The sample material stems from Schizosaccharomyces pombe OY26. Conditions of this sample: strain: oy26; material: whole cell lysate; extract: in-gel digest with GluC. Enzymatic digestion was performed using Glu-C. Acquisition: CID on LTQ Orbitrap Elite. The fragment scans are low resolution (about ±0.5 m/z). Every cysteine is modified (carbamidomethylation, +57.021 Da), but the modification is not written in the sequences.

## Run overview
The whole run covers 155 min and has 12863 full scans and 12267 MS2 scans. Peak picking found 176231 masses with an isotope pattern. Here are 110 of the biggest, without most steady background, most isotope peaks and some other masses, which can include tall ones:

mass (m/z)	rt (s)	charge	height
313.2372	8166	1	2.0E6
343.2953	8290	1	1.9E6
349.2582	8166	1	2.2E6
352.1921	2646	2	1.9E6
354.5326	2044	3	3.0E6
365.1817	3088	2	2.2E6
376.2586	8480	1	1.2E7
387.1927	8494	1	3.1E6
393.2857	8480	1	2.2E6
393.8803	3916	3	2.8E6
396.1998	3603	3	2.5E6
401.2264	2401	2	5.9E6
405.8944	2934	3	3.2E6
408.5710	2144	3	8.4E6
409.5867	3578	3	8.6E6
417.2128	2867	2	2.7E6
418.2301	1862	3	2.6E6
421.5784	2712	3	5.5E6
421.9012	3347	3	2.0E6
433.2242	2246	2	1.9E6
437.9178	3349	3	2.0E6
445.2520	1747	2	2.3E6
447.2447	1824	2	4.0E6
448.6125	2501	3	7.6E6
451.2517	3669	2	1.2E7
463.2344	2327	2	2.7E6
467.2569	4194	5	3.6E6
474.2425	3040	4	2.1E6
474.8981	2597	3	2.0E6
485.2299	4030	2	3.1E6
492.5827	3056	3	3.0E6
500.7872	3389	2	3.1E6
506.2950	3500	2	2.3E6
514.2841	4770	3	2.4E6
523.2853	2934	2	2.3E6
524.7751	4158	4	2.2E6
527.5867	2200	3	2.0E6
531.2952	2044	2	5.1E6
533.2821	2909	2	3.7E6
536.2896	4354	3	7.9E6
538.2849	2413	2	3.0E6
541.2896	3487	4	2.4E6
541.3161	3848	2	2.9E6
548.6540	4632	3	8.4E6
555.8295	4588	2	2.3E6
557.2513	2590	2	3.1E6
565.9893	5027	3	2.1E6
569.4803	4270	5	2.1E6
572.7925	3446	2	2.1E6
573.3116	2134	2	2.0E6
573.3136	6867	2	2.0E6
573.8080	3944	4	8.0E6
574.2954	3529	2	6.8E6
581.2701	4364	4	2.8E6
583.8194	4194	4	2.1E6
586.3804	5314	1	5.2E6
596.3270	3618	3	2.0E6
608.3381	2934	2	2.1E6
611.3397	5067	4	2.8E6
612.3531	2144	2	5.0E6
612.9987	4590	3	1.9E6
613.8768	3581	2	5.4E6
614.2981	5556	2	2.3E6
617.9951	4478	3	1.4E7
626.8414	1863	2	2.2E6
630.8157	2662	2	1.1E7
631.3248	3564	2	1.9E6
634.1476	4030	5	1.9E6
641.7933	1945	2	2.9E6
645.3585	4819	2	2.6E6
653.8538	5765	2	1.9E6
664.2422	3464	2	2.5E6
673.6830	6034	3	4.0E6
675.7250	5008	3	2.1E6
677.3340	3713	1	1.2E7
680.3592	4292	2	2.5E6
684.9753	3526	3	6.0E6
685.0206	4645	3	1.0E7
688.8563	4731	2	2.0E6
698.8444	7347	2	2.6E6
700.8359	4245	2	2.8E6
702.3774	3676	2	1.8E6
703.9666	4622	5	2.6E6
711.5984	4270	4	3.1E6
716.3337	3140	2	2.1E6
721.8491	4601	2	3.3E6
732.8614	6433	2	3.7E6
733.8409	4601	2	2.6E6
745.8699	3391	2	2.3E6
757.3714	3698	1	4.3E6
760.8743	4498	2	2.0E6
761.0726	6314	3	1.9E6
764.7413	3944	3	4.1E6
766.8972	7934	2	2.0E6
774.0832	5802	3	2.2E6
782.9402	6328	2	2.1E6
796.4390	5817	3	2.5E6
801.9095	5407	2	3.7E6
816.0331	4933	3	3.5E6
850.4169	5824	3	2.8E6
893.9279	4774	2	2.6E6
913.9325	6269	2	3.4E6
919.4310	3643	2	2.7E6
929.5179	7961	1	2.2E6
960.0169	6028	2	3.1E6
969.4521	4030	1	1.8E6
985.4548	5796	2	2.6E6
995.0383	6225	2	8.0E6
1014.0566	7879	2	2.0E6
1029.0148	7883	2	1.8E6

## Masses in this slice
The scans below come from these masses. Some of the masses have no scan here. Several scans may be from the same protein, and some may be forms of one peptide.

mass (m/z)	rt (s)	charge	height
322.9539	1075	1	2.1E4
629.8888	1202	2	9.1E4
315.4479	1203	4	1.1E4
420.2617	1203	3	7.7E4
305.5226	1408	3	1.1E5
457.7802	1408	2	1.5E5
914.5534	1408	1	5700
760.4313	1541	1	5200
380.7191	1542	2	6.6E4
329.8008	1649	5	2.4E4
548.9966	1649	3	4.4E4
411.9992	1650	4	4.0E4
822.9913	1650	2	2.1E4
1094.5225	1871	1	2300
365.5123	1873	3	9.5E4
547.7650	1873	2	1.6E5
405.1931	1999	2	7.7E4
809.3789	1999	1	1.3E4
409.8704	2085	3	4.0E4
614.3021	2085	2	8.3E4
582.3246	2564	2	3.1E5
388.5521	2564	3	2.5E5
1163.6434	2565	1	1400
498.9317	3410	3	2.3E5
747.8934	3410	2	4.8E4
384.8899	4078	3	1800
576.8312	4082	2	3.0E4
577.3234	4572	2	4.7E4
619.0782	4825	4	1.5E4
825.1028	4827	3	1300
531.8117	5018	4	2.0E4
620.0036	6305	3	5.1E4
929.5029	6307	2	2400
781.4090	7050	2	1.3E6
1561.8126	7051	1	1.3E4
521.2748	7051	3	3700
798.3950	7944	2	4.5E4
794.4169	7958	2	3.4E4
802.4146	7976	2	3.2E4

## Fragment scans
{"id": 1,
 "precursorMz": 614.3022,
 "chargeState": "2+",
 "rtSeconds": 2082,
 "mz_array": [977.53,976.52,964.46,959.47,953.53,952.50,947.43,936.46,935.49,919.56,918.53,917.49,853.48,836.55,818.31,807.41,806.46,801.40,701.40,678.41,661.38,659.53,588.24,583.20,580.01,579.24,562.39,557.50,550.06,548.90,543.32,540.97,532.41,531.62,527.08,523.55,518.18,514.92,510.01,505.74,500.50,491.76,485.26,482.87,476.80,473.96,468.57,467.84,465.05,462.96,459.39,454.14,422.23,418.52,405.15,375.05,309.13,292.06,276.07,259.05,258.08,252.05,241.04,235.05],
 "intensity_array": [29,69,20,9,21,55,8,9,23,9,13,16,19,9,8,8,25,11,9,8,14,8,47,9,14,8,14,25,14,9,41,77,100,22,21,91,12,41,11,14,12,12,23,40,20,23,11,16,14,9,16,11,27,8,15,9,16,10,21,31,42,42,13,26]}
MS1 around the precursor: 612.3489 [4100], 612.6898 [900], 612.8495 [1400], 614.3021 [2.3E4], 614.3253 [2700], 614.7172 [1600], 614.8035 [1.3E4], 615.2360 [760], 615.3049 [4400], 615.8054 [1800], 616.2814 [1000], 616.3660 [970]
Assigned peaks:
276.07  y2 +QE
678.41  y6
806.46  y7 +K
976.52  y9 +GI
557.50  y10²⁺ +H
252.05  b2 +NH
309.13  b3 +G
422.23  b4 +I
853.48  b8
952.50  b9 +V
540.97  b10²⁺ +Q
258.08  y2-H2O
959.47  y9-NH3
235.05  b2-NH3
292.06  b3-NH3
405.15  b4-NH3
935.49  b9-NH3
807.41  y7 M+1
936.46  b9-NH3 M+1
953.53  b9 M+1
977.53  y9 M+1
Leading candidate: NHGIKSTDVQE (0.99)
Source protein: Adenosine kinase (ado1, P78825)

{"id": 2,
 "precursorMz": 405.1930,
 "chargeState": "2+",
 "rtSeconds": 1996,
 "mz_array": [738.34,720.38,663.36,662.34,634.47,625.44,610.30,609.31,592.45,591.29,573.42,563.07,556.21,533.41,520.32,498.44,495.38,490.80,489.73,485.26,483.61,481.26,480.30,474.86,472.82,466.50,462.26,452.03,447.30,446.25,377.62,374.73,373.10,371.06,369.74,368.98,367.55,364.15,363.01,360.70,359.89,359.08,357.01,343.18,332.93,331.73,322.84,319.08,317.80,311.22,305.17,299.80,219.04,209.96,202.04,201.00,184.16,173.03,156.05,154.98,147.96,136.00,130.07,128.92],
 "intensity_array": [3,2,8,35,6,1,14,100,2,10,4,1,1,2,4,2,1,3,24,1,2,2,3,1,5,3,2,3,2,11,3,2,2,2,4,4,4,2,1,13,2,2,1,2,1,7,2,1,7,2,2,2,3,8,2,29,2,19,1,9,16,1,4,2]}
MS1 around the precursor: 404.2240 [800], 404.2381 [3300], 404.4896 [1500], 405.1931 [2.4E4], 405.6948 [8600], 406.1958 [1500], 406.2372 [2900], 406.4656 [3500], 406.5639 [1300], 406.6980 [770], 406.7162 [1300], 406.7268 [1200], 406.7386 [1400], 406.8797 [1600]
Assigned peaks:
147.96  y1 +E
219.04  y2 +A
446.25  y4 +RA
609.31  y5 +Y
738.34  y6 +E
369.74  y6²⁺
201.00  b2 +AE
364.15  b3 +Y
520.32  b4 +R
591.29  b5 +A
662.34  b6 +A
130.07  y1-H2O
720.38  y6-H2O
360.70  y6-H2O²⁺
573.42  b5-H2O
173.03  a2
447.30  y4 M+1
592.45  b5 M+1
610.30  y5 M+1
663.36  b6 M+1
Leading candidate: AEYRAAE (0.99)
Source protein: Large ribosomal subunit protein uL30B (rpl702, P25457)

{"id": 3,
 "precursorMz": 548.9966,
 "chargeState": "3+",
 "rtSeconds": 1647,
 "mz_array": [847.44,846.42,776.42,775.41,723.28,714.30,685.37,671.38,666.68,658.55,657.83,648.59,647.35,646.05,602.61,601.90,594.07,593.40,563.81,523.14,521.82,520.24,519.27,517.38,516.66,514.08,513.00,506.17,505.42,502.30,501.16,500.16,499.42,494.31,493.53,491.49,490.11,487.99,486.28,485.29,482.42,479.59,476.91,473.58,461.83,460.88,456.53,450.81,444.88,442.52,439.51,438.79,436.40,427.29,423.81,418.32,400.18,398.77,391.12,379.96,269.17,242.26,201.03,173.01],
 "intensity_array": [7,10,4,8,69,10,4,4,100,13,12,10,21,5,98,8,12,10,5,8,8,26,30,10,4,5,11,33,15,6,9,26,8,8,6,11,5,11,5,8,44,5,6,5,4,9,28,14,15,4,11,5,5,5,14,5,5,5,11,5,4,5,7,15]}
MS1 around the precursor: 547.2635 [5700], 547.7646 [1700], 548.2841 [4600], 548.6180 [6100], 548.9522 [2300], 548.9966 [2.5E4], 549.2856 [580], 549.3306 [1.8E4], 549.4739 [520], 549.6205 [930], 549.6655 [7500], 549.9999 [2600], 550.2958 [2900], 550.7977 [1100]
Assigned peaks:
391.12  y3 +SRE
519.27  y4 +Q
647.35  y5 +K
775.41  y6 +Q
846.42  y7 +A
423.81  y7²⁺
487.99  y8²⁺ +K
602.61  y10²⁺ +KT
666.68  y11²⁺ +K
444.88  y11³⁺
723.28  y12²⁺ +L
482.42  y12³⁺
201.03  b2 +SL
400.18  b7²⁺
563.81  b10²⁺ +AQK
173.01  a2
500.16  b9²⁺ or b13³⁺
776.42  y6 M+1
847.44  y7 M+1
Leading candidate: SLLKKTKAQKQSRE (0.99)
Source protein: Large ribosomal subunit protein uL30B (rpl702, P25457)

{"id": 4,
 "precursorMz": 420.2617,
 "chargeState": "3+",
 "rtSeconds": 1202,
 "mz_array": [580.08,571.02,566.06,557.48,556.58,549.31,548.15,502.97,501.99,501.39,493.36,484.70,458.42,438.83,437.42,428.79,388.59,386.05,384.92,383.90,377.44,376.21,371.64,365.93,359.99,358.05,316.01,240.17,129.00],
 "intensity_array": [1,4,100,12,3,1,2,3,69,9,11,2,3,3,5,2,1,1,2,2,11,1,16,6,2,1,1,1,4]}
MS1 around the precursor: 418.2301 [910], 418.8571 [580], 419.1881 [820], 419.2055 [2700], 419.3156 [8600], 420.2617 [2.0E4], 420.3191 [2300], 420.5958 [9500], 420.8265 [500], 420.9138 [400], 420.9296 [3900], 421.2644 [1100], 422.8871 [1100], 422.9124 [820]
Assigned peaks:
458.42  y7²⁺
501.99  y8²⁺ +S
566.06  y9²⁺ +K
556.58  b9²⁺
371.64  b9³⁺ or y9-H2O³⁺
Leading candidate: KKSARQKKRE (0.99)
Source protein: Large ribosomal subunit protein uL30B (rpl702, P25457)

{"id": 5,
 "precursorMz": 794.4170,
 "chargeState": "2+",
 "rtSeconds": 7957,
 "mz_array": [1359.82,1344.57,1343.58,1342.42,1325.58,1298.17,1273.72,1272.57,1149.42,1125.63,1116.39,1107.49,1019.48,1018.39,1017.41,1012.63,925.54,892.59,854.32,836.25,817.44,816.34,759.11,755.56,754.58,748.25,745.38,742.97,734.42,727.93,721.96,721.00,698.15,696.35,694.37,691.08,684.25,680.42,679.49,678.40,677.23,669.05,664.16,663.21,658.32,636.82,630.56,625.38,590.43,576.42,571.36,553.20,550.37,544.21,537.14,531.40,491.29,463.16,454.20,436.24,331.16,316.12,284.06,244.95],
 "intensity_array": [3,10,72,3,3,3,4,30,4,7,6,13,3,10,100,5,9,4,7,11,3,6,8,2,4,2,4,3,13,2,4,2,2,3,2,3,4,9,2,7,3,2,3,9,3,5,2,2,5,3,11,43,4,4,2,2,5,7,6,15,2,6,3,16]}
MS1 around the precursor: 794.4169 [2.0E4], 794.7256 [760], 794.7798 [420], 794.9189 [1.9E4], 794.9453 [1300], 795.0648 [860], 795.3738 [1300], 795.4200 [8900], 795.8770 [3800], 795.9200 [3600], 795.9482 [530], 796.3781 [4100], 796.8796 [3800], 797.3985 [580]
Assigned peaks:
244.95  y2 +PE
316.12  y3 +A
463.16  y4 +F
576.42  y5 +I
663.21  y6 +S
734.42  y7 +A
1017.41  y10 +PSV
1116.39  y11 +V
284.06  b3 +(+26)-VAS
571.36  b6 +STV
854.32  b9 +PSV
925.54  b10 +A
1012.63  b11 +S
1125.63  b12 +I
1272.57  b13 +F
1343.58  b14 +A
454.20  b5-H2O
553.20  b6-H2O
836.25  b9-H2O
1107.49  b12-H2O
1325.58  b14-H2O
664.16  y6 M+1
1018.39  y10 M+1
1273.72  b13 M+1
1344.57  b14 M+1
Leading candidate: (+26)-VASSTVPSVASIFAPE (0.80)
Source protein: Large ribosomal subunit protein uL30B (rpl702, P25457), if the peptide is right

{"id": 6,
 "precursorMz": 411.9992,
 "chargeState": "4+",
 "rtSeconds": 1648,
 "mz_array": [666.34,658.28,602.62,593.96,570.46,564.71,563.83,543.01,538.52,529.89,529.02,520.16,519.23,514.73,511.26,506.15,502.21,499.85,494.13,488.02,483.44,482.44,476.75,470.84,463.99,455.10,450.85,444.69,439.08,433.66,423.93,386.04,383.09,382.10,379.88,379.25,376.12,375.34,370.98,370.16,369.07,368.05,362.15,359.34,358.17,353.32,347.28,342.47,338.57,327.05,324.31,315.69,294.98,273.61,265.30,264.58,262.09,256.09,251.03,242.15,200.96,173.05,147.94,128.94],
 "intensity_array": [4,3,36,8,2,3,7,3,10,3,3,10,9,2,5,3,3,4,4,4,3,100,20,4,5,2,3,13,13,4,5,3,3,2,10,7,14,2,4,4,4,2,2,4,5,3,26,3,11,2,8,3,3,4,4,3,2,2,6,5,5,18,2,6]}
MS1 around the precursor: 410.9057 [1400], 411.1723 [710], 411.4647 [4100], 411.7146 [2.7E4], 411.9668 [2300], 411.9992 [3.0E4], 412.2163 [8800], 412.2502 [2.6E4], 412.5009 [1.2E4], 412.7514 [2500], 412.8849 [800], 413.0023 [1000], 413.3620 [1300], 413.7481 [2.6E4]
Same neutral mass as scan 3, at another charge and at about the same time. Shared peaks include scan 3's y4, y10²⁺, y11³⁺ and y12³⁺.
Assigned peaks:
519.23  y4
538.52  y9²⁺
602.62  y10²⁺ +K
444.69  y11³⁺ +K
482.44  y12³⁺ +L
520.16  y13³⁺ +L
570.46  b5
173.05  a2
Leading candidate: SLLKKTKAQKQSRE (0.99)
Source protein: Large ribosomal subunit protein uL30B (rpl702, P25457)

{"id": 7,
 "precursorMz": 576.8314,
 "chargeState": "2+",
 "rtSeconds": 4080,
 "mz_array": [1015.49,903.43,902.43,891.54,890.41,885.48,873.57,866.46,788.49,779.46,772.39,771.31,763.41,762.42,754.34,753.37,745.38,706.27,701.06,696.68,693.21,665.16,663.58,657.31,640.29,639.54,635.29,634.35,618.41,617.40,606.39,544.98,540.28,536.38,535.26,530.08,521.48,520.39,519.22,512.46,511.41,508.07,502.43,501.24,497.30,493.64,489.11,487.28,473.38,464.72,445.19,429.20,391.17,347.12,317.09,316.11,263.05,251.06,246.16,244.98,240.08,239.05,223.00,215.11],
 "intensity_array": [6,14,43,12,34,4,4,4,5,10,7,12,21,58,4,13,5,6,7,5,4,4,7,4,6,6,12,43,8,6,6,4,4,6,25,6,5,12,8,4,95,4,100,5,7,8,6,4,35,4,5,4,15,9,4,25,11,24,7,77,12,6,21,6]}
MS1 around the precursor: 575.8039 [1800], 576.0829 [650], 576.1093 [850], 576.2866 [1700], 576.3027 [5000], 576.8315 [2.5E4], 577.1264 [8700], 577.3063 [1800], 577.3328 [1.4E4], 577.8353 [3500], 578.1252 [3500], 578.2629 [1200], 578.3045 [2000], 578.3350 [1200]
Assigned peaks:
263.05  y2 +ML
391.17  y3 +K
519.22  y4 +Q
618.41  y5 +V
788.49  y7 +GL
902.43  y8 +N
1015.49  y9 +I
251.06  b2 +HI
535.26  b5 +NGL
634.35  b6 +V
762.42  b7 +Q
890.41  b8 +K
511.41  b9²⁺ +M
244.98  y2-H2O
501.24  y4-H2O
771.31  y7-NH3
885.48  y8-NH3
347.12  b3-H2O
745.38  b7-NH3
223.00  a2
536.38  b5 M+1
635.29  b6 M+1
763.41  b7 M+1
772.39  y7-NH3 M+1
891.54  b8 M+1
903.43  y8 M+1
Leading candidate: HINGLVQKML (0.99)
Source protein: Large ribosomal subunit protein uL30B (rpl702, P25457)

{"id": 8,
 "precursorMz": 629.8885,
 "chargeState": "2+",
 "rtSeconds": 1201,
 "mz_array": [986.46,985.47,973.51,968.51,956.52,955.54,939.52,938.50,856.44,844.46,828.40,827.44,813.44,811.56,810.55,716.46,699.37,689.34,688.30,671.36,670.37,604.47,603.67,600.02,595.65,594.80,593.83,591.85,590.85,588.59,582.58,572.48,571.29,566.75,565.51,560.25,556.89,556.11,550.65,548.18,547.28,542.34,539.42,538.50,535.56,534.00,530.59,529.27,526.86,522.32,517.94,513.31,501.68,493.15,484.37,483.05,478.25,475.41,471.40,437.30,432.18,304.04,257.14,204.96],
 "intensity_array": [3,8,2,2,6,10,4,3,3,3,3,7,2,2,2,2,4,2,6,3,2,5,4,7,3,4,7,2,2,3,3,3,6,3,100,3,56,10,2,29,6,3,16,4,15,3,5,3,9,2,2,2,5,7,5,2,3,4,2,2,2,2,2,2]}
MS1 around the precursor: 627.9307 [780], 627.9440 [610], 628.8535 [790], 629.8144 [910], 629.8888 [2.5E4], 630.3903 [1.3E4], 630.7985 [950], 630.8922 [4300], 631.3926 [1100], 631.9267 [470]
Assigned peaks:
304.04  y2 +RE
432.18  y3 +K
560.25  y4 +K
688.30  y5 +Q
844.46  y6 +R
565.51  y9²⁺ +KSA
257.14  b2 +KK
571.29  b5 +SAR
699.37  b6 +Q
955.54  b8 +KK
542.34  y4-H2O
670.37  y5-H2O
985.47  y8-NH3
938.50  b8-NH3
572.48  b5 M+1
689.34  y5 M+1
956.52  b8 M+1
986.46  y8-NH3 M+1
Leading candidate: KKSARQKKRE (0.99)
Source protein: Large ribosomal subunit protein uL30B (rpl702, P25457)

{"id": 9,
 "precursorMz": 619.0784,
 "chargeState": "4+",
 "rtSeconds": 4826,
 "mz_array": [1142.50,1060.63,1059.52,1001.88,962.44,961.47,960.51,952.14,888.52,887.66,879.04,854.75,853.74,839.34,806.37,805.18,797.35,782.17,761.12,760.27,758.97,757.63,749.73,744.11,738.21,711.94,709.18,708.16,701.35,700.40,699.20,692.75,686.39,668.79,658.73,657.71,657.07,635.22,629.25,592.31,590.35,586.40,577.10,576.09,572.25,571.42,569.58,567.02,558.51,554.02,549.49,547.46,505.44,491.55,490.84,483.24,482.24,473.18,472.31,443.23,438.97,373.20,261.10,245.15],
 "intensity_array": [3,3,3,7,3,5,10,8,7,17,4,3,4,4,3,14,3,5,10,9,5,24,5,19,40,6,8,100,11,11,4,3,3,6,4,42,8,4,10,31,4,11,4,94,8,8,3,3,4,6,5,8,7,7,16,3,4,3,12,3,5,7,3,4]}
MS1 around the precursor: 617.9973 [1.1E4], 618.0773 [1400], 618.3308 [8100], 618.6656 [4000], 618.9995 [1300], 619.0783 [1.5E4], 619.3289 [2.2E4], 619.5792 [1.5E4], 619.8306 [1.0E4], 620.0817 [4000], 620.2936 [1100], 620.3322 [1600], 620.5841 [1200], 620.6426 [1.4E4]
Assigned peaks:
490.84  y8²⁺
547.46  y9²⁺ +I
576.09  y10²⁺ +G
708.16  y12²⁺ +TY
757.63  y13²⁺ +V
887.66  y15²⁺ +PY
592.31  y15³⁺
952.14  y16²⁺ +E
701.35  y18³⁺ +VV
744.11  y19³⁺ +Q
245.15  b2 +ML
373.20  b3 +Q
472.31  b4 +V
571.42  b5 +V
700.40  b6 +E
797.35  b7 +P
960.51  b8 +Y
1059.52  b9 +V
657.71  y11²⁺ or b17³⁺
473.18  b4 M+1
961.47  b8 M+1
Leading candidate: MLQVVEPYVTYGIPNHKTVRE (0.99)
Source protein: Large ribosomal subunit protein uL30B (rpl702, P25457)

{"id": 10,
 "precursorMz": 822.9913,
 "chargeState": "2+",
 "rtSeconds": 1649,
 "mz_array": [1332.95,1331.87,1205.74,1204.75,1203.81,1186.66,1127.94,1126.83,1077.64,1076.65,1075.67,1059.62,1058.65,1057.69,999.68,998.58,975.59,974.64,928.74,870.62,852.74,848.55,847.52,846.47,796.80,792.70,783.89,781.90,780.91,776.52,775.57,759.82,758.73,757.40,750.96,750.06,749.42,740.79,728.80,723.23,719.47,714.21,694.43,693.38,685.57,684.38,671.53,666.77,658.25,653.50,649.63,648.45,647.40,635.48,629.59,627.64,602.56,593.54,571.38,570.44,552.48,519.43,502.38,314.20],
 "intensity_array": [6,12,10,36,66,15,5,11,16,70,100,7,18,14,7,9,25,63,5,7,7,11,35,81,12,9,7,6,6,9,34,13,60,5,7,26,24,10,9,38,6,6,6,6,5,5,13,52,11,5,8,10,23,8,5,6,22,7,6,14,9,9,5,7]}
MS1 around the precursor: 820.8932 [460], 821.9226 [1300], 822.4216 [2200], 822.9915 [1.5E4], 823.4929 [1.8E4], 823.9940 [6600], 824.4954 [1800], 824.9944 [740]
Same neutral mass as scan 3, at another charge and at about the same time. The peaks in common include that scan's y4, y5, y6, y7, y10²⁺, y11²⁺ and y12²⁺.
Assigned peaks:
519.43  y4
647.40  y5 +K
775.57  y6 +Q
846.47  y7 +A
974.64  y8 +K
1075.67  y9 +T
1203.81  y10 +K
602.56  y10²⁺
1331.87  y11 +K
666.77  y11²⁺
723.23  y12²⁺ +L
314.20  b3 +SLL
570.44  b5 +KK
671.53  b6 +T
870.62  b8 +KA
998.58  b9 +Q
1126.83  b10 +K
502.38  y4-NH3
757.40  y6-H2O
1057.69  y9-H2O
1058.65  y9-NH3
1186.66  y10-NH3
593.54  y10-H2O²⁺
552.48  b5-H2O
653.50  b6-H2O
852.74  b8-H2O
571.38  b5 M+1
648.45  y5 M+1
776.52  y6 M+1
847.52  y7 M+1
975.59  y8 M+1
999.68  b9 M+1
1059.62  y9-NH3 M+1
1076.65  y9 M+1
1127.94  b10 M+1
1204.75  y10 M+1
1332.95  y11 M+1
Leading candidate: SLLKKTKAQKQSRE (0.99)
Source protein: Large ribosomal subunit protein uL30B (rpl702, P25457)

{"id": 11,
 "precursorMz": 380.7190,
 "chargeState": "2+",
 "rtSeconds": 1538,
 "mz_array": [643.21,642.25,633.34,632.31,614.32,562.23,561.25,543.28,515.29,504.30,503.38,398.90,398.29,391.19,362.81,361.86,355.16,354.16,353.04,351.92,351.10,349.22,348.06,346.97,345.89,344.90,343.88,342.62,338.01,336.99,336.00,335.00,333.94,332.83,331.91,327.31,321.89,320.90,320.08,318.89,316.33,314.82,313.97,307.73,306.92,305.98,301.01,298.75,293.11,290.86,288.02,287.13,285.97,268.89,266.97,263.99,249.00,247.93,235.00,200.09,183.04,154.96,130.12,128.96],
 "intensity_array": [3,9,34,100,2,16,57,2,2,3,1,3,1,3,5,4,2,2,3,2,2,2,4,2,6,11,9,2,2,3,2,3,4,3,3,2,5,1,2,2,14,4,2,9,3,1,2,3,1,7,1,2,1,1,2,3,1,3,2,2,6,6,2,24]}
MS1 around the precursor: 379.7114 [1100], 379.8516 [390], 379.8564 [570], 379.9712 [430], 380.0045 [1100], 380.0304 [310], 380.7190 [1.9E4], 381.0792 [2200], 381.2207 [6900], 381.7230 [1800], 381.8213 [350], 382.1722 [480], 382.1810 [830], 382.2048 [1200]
Assigned peaks:
391.19  y3 +RSE
504.30  y4 +L
561.25  y5 +G
632.31  y6 +A
200.09  b2 +KA
614.32  y6-H2O
183.04  b2-NH3
562.23  y5 M+1
633.34  y6 M+1
Leading candidate: KAGLRSE (0.99)
Source protein: Adenosine kinase (ado1, P78825)

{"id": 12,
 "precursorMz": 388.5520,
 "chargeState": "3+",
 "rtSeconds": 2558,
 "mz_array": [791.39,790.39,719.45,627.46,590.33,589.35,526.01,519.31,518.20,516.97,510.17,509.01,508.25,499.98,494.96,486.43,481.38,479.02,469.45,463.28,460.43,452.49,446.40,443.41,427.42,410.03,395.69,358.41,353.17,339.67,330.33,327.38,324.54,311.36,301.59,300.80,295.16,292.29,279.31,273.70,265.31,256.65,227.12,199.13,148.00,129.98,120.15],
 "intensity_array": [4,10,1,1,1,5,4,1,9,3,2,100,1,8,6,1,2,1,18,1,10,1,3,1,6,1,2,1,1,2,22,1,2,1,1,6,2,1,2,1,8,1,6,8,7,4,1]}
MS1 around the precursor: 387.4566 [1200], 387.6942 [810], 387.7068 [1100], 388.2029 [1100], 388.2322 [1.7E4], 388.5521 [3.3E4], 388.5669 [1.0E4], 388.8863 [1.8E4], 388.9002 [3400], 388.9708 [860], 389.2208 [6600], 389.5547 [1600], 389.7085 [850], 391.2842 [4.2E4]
Assigned peaks:
148.00  y1 +E
469.45  y8²⁺
526.01  y9²⁺ +I
227.12  b2 +LI
427.42  b8²⁺
509.01  b9²⁺ +Y
129.98  y1-H2O
460.43  y8-H2O²⁺
516.97  y9-H2O²⁺
499.98  b9-H2O²⁺
199.13  a2
Leading candidate: LIAKRAEAYE (0.99)
Source protein: Large ribosomal subunit protein uL30B (rpl702, P25457)

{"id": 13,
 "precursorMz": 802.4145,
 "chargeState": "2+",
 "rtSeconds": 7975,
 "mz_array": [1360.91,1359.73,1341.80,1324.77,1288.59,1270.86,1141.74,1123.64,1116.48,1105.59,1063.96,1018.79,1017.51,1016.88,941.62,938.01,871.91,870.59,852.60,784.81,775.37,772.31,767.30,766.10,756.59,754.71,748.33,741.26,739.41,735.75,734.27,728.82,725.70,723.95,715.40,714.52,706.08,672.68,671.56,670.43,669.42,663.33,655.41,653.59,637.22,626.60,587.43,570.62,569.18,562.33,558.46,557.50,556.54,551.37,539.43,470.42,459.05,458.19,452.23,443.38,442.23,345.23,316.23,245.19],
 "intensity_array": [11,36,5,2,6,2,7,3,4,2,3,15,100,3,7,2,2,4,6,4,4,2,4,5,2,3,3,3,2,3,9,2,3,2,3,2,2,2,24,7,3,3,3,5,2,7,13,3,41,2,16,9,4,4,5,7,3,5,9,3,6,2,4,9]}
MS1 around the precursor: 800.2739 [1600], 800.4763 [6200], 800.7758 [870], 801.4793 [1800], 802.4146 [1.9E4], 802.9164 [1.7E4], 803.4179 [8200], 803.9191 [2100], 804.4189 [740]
Assigned peaks:
245.19  y2 +PE
316.23  y3 +A
663.33  y6 +SIF
734.27  y7 +A
1017.51  y10 +PSV
1116.48  y11 +V
587.43  b6
870.59  b9 +PSV
941.62  b10 +A
1141.74  b12 +SI
1288.59  b13 +F
1359.73  b14 +A
558.46  y5-H2O
470.42  b5-H2O
569.18  b6-H2O
852.60  b9-H2O
1123.64  b12-H2O
1270.86  b13-H2O
1341.80  b14-H2O
1360.91  b14 M+1
Leading candidate: (ac)-VASSTVPSVASIFAPE (0.90)
Source protein: Large ribosomal subunit protein uL30B (rpl702, P25457)

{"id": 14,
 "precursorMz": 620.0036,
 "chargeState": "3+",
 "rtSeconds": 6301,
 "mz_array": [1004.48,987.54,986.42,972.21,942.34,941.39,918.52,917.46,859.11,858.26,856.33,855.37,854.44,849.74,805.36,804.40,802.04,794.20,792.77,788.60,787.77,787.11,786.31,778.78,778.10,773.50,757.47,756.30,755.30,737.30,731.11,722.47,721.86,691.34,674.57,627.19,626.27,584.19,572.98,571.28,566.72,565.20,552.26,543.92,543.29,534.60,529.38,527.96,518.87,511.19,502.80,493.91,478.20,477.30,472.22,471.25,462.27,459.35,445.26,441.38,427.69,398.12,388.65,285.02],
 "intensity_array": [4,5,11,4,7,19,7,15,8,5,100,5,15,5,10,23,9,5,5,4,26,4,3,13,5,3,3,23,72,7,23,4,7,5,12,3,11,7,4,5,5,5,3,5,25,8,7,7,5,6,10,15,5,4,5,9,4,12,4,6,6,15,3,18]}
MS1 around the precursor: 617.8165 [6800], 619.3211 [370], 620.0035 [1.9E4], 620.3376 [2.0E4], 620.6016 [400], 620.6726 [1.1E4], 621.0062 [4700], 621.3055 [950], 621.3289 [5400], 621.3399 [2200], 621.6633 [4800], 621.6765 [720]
Assigned peaks:
285.02  y2 +HE
398.12  y3 +I
511.19  y4 +L
626.27  y5 +D
755.30  y6 +E
854.44  y7 +V
427.69  y7²⁺
941.39  y8 +S
471.25  y8²⁺
773.50  y13²⁺
802.04  y14²⁺ +G
691.34  b7
804.40  b8 +I
917.46  b9 +L
459.35  b9²⁺
1004.48  b10 +S
502.80  b10²⁺
552.26  b11²⁺ +V
674.57  b13²⁺ +ED
731.11  b14²⁺ +L
787.77  b15²⁺ +I
856.33  b16²⁺ +H
737.30  y6-H2O
493.91  b10-H2O²⁺
543.29  b11-H2O²⁺
627.19  y5 M+1
756.30  y6 M+1
805.36  b8 M+1
855.37  y7 M+1
918.52  b9 M+1
942.34  y8 M+1
Leading candidate: AALGKYSILSVEDLIHE (0.99)
Source protein: Large ribosomal subunit protein uL30B (rpl702, P25457)

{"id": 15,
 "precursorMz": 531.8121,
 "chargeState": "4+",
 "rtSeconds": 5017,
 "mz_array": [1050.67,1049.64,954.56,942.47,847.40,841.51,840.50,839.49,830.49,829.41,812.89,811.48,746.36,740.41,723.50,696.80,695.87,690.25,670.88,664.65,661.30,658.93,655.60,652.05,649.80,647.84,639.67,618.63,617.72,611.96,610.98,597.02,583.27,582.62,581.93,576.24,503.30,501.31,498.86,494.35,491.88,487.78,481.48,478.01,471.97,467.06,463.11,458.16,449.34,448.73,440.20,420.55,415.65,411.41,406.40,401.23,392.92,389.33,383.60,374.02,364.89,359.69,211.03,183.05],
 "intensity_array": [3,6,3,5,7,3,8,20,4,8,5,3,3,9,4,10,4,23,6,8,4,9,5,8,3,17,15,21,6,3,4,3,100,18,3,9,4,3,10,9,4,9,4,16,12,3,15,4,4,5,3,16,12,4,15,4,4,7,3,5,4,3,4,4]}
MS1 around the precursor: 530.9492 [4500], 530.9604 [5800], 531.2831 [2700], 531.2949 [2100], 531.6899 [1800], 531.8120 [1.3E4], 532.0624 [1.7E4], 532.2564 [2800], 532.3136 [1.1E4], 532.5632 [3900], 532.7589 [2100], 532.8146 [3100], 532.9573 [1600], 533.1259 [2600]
Assigned peaks:
954.56  y8
478.01  y8²⁺
582.62  y10²⁺ +PL
639.67  y11²⁺ +L
690.25  y12²⁺ +T
740.41  y13²⁺ +T
494.35  y13³⁺
501.31  b4
746.36  b7 +SGT
847.40  b8 +T
839.49  y7-H2O
829.41  b8-H2O
942.47  b9-H2O
471.97  b9-H2O²⁺
Leading candidate: CIKVSGTTLPLPKKQFPLP (0.98)
Source protein: Adenosine kinase (ado1, P78825)

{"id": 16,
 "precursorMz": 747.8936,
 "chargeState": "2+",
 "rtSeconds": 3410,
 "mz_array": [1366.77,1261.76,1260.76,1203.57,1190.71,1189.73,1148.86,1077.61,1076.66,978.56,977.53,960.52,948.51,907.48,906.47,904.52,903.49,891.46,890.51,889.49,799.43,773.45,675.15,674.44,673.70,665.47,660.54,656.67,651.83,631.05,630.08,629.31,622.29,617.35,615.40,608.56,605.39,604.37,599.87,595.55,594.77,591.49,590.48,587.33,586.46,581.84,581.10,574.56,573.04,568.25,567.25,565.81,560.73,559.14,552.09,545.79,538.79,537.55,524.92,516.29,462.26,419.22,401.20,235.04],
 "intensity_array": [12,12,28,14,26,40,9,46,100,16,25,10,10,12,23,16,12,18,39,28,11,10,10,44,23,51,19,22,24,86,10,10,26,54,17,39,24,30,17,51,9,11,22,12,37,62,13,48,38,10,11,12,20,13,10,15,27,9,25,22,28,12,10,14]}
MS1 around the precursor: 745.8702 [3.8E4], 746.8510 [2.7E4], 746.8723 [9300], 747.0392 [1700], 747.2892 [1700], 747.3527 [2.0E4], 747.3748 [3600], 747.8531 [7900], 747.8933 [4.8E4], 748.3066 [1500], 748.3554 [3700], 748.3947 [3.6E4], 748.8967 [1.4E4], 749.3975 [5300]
Assigned peaks:
235.04  y2 +SE
419.22  y4 +LA
1203.57  y12
1366.77  y13 +Y
462.26  b4
590.48  b5 +K
906.47  b8 +SND
977.53  b9 +A
1076.66  b10 +V
1189.73  b11 +L
595.55  b11²⁺
1260.76  b12 +A
631.05  b12²⁺
674.44  b13²⁺ +S
773.45  b7-H2O
889.49  b8-NH3
960.52  b9-NH3
591.49  b5 M+1
907.48  b8 M+1
978.56  b9 M+1
1077.61  b10 M+1
1190.71  b11 M+1
1261.76  b12 M+1
Leading candidate: KYGLKSNDAVLASE (0.99)
Source protein: Adenosine kinase (ado1, P78825)

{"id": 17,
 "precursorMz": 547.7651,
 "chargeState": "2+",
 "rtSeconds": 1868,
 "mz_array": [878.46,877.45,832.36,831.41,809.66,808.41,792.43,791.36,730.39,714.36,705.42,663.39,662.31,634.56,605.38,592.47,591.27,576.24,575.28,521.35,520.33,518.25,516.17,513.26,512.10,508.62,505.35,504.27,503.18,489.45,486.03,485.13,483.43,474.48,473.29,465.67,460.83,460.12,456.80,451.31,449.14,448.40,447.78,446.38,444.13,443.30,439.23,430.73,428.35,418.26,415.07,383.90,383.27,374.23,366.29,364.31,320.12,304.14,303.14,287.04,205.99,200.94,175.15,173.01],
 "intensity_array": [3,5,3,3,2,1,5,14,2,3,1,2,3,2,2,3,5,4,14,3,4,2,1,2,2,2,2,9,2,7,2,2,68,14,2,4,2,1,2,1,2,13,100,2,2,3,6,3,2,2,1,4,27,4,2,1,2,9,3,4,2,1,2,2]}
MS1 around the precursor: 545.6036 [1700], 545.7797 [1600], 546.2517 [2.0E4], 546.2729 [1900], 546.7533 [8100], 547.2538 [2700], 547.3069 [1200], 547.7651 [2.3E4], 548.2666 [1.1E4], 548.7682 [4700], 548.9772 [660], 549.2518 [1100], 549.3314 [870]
Against scan 2, the neutral mass is about 285.14 Da heavier. The peaks in common include that scan's b4, b5 and b6. Moved by the same mass: scan 2's y2 to 504.27 (y4 here).
Assigned peaks:
304.14  y2 +RE
504.27  y4 +AE
575.28  y5 +A
366.29  y6²⁺ +R
447.78  y7²⁺ +Y
520.33  b4
591.27  b5 +A
662.31  b6 +A
791.36  b7 +E
474.48  b8²⁺ +R
714.36  y6-NH3
877.45  y7-NH3
505.35  y4 M+1
576.24  y5 M+1
792.43  b7 M+1
878.46  y7-NH3 M+1
Leading candidate: AEYRAAERE (0.99)
Source protein: Large ribosomal subunit protein uL30B (rpl702, P25457)

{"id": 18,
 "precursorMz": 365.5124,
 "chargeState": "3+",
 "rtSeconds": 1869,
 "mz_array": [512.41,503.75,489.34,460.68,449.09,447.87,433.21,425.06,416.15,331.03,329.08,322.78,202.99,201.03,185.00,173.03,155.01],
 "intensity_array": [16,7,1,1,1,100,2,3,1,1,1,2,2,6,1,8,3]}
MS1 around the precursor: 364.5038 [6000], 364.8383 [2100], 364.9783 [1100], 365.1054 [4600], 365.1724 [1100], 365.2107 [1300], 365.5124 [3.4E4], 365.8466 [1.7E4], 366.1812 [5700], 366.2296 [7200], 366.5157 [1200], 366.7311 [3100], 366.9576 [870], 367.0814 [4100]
Assigned peaks:
447.87  y7²⁺
512.41  y8²⁺ +E
201.03  b2 +AE
173.03  a2
Leading candidate: AEYRAAERE (0.99)
Source protein: Large ribosomal subunit protein uL30B (rpl702, P25457)

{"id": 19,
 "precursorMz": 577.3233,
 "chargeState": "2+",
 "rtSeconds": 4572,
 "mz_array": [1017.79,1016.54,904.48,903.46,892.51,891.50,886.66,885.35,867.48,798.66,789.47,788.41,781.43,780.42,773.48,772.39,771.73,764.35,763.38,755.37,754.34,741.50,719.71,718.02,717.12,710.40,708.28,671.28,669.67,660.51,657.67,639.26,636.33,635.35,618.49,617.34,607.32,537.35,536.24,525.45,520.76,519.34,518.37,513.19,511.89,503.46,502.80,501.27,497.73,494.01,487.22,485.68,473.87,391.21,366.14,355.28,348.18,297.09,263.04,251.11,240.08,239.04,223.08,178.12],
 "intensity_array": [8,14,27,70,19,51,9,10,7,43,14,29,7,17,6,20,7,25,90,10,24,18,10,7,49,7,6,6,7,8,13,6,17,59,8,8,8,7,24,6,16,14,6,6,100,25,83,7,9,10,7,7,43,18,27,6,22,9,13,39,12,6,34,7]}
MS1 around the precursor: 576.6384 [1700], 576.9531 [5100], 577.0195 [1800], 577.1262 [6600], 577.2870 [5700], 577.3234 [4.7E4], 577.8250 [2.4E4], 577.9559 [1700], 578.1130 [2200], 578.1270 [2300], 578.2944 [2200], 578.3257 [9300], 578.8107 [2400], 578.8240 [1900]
Relative to scan 7, this peptide measures about 0.98 Da heavier. Recurring here: scan 7's b2, b9²⁺, y2, y3, y4 and y7.
Assigned peaks:
263.04  y2 +ML
391.21  y3 +K
519.34  y4 +Q
788.41  y7 +GLV
903.46  y8 +N(deam)
1016.54  y9 +I
251.11  b2 +HI
366.14  b3 +N(deam)
536.24  b5 +GL
635.35  b6 +V
763.38  b7 +Q
891.50  b8 +K
511.89  b9²⁺ +M
501.27  y4-H2O
348.18  b3-H2O
518.37  b5-H2O
617.34  b6-H2O
223.08  a2
607.32  a6
537.35  b5 M+1
636.33  b6 M+1
764.35  b7 M+1
789.47  y7 M+1
892.51  b8 M+1
904.48  y8 M+1
Leading candidate: HIN(deam)GLVQKML (0.99)
Source protein: Large ribosomal subunit protein uL30B (rpl702, P25457)

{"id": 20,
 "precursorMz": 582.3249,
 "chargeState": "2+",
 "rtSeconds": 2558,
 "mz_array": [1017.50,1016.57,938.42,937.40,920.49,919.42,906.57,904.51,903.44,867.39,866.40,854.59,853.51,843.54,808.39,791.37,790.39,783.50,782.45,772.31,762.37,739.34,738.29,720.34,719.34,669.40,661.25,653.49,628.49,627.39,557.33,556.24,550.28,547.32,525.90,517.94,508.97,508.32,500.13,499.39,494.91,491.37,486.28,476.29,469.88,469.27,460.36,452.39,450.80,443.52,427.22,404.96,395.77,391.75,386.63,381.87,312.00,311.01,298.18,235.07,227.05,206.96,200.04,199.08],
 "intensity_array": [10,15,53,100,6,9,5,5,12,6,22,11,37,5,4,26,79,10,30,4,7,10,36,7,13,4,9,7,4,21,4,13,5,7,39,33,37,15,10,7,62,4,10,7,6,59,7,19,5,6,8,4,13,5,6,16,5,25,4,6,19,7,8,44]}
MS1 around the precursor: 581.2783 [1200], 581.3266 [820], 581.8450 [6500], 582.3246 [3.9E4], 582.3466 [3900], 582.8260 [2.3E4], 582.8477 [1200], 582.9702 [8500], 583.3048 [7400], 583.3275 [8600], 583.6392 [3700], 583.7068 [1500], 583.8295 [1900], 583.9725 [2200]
Same neutral mass as scan 12, in a different charge state and at about the same time. The peaks in common include that scan's b2, b8²⁺, b9²⁺, y8²⁺ and y9²⁺.
Assigned peaks:
311.01  y2 +YE
738.29  y6
866.40  y7 +K
937.40  y8 +A
469.27  y8²⁺
525.90  y9²⁺ +I
227.05  b2 +LI
298.18  b3 +A
653.49  b6 +KRA
782.45  b7 +E
853.51  b8 +A
427.22  b8²⁺
1016.57  b9 +Y
508.97  b9²⁺
919.42  y8-H2O
199.08  a2
739.34  y6 M+1
783.50  b7 M+1
854.59  b8 M+1
867.39  y7 M+1
938.42  y8 M+1
1017.50  b9 M+1
Leading candidate: LIAKRAEAYE (0.99)
Source protein: Large ribosomal subunit protein uL30B (rpl702, P25457)

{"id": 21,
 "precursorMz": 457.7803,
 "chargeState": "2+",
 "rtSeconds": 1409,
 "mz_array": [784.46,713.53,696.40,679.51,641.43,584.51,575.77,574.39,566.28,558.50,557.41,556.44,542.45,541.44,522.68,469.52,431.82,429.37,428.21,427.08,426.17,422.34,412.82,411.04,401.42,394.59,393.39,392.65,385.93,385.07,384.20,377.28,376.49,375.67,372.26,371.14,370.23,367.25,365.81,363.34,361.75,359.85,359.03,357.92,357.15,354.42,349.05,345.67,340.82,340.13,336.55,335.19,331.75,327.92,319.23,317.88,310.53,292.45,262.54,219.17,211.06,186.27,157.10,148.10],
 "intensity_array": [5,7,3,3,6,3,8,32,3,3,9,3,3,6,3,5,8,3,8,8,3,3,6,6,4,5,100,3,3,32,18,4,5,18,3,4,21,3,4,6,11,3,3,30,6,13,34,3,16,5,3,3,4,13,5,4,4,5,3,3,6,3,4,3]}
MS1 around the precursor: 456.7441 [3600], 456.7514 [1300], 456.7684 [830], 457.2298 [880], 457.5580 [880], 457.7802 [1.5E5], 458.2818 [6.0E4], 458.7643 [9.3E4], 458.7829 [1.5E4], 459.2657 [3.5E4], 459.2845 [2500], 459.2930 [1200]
Assigned peaks:
148.10  y1 +E
219.17  y2 +A
574.39  y5 +KAR
696.40  b6
349.05  b6²⁺
384.20  b7²⁺ +A
428.21  y4-H2O
556.44  y5-H2O
557.41  y5-NH3
784.46  y7-NH3
679.51  b6-NH3
157.10  a2
558.50  y5-NH3 M+1
Leading candidate: LARKARAE (0.99)
Source protein: Large ribosomal subunit protein uL30B (rpl702, P25457)

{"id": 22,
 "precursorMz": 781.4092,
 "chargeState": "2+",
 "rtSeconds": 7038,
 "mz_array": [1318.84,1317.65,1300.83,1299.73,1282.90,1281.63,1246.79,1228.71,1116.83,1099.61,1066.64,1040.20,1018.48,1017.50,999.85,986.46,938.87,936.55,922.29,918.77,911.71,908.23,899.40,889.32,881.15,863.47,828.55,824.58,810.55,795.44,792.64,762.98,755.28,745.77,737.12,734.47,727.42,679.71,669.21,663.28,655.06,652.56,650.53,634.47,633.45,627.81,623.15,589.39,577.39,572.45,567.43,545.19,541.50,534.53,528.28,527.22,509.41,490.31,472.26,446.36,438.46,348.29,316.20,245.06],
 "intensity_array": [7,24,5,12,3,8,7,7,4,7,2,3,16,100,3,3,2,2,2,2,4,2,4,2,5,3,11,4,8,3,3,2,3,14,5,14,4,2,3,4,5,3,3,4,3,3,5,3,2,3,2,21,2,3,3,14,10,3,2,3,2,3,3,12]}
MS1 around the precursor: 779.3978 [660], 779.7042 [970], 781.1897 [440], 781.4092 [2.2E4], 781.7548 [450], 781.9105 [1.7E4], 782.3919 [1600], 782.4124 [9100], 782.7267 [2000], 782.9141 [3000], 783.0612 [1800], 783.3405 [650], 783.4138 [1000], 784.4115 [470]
Compared with scan 13, this peptide measures about 42.01 Da lighter. The peaks in common include that scan's y2, y3, y6, y7 and y10. Moved by the same mass: that scan's b6 to 545.19, b9 to 828.55, b10 to 899.40, b12 to 1099.61, b13 to 1246.79.
Assigned peaks:
245.06  y2 +PE
316.20  y3 +A
663.28  y6 +SIF
734.47  y7 +A
1017.50  y10 +PSV
446.36  b5
545.19  b6 +V
828.55  b9 +PSV
899.40  b10 +A
986.46  b11 +S
1099.61  b12 +I
1246.79  b13 +F
1317.65  b14 +A
527.22  b6-H2O
810.55  b9-H2O
1228.71  b13-H2O
1299.73  b14-H2O
528.28  b6-H2O M+1
1018.48  y10 M+1
1300.83  b14-H2O M+1
1318.84  b14 M+1
Leading candidate: VASSTVPSVASIFAPE (0.99)
Source protein: Large ribosomal subunit protein uL30B (rpl702, P25457)

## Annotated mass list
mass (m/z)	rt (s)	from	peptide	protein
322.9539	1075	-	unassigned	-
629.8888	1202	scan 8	KKSARQKKRE	rpl702
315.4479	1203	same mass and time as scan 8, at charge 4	KKSARQKKRE	rpl702
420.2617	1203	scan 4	KKSARQKKRE	rpl702
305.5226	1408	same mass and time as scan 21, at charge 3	LARKARAE	rpl702
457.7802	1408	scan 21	LARKARAE	rpl702
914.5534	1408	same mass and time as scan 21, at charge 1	LARKARAE	rpl702
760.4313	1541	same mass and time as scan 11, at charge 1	KAGLRSE	ado1
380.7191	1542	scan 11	KAGLRSE	ado1
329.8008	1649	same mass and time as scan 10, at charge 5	SLLKKTKAQKQSRE	rpl702
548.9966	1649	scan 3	SLLKKTKAQKQSRE	rpl702
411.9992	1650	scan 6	SLLKKTKAQKQSRE	rpl702
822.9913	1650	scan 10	SLLKKTKAQKQSRE	rpl702
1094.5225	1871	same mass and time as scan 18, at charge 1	AEYRAAERE	rpl702
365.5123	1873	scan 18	AEYRAAERE	rpl702
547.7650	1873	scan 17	AEYRAAERE	rpl702
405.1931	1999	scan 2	AEYRAAE	rpl702
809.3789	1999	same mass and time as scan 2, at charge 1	AEYRAAE	rpl702
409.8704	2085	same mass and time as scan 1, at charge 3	NHGIKSTDVQE	ado1
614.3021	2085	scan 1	NHGIKSTDVQE	ado1
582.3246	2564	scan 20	LIAKRAEAYE	rpl702
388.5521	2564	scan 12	LIAKRAEAYE	rpl702
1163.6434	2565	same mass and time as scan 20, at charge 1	LIAKRAEAYE	rpl702
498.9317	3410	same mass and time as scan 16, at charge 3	KYGLKSNDAVLASE	ado1
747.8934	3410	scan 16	KYGLKSNDAVLASE	ado1
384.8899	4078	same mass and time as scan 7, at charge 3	HINGLVQKML	rpl702
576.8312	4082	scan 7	HINGLVQKML	rpl702
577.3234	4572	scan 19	HIN(deam)GLVQKML	rpl702
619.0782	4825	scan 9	MLQVVEPYVTYGIPNHKTVRE	rpl702
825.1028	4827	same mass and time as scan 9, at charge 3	MLQVVEPYVTYGIPNHKTVRE	rpl702
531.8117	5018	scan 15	CIKVSGTTLPLPKKQFPLP	ado1
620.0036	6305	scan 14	AALGKYSILSVEDLIHE	rpl702
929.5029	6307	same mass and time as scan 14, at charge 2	AALGKYSILSVEDLIHE	rpl702
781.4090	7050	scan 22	VASSTVPSVASIFAPE	rpl702
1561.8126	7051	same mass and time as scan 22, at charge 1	VASSTVPSVASIFAPE	rpl702
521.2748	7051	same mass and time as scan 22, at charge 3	VASSTVPSVASIFAPE	rpl702
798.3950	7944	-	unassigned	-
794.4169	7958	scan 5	(+26)-VASSTVPSVASIFAPE (uncertain)	rpl702, if the peptide is right
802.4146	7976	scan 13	(ac)-VASSTVPSVASIFAPE	rpl702

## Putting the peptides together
- Scans 1, 11, 15 and 16: 4 peptides of Adenosine kinase (ado1, P78825). These scans cover residues 27-40, 96-102, 225-235 and 322-340 of its 340 residues.
- Scans 2, 3, 4, 6, 7, 8, 9, 10, 12, 13, 14, 17, 18, 19, 20, 21 and 22: 10 peptides of Large ribosomal subunit protein uL30B (rpl702, P25457). These scans cover residues 2-31, 40-68, 72-79, 133-153, 178-194 and 241-250 of its 250 residues. Scan 5 may belong here too.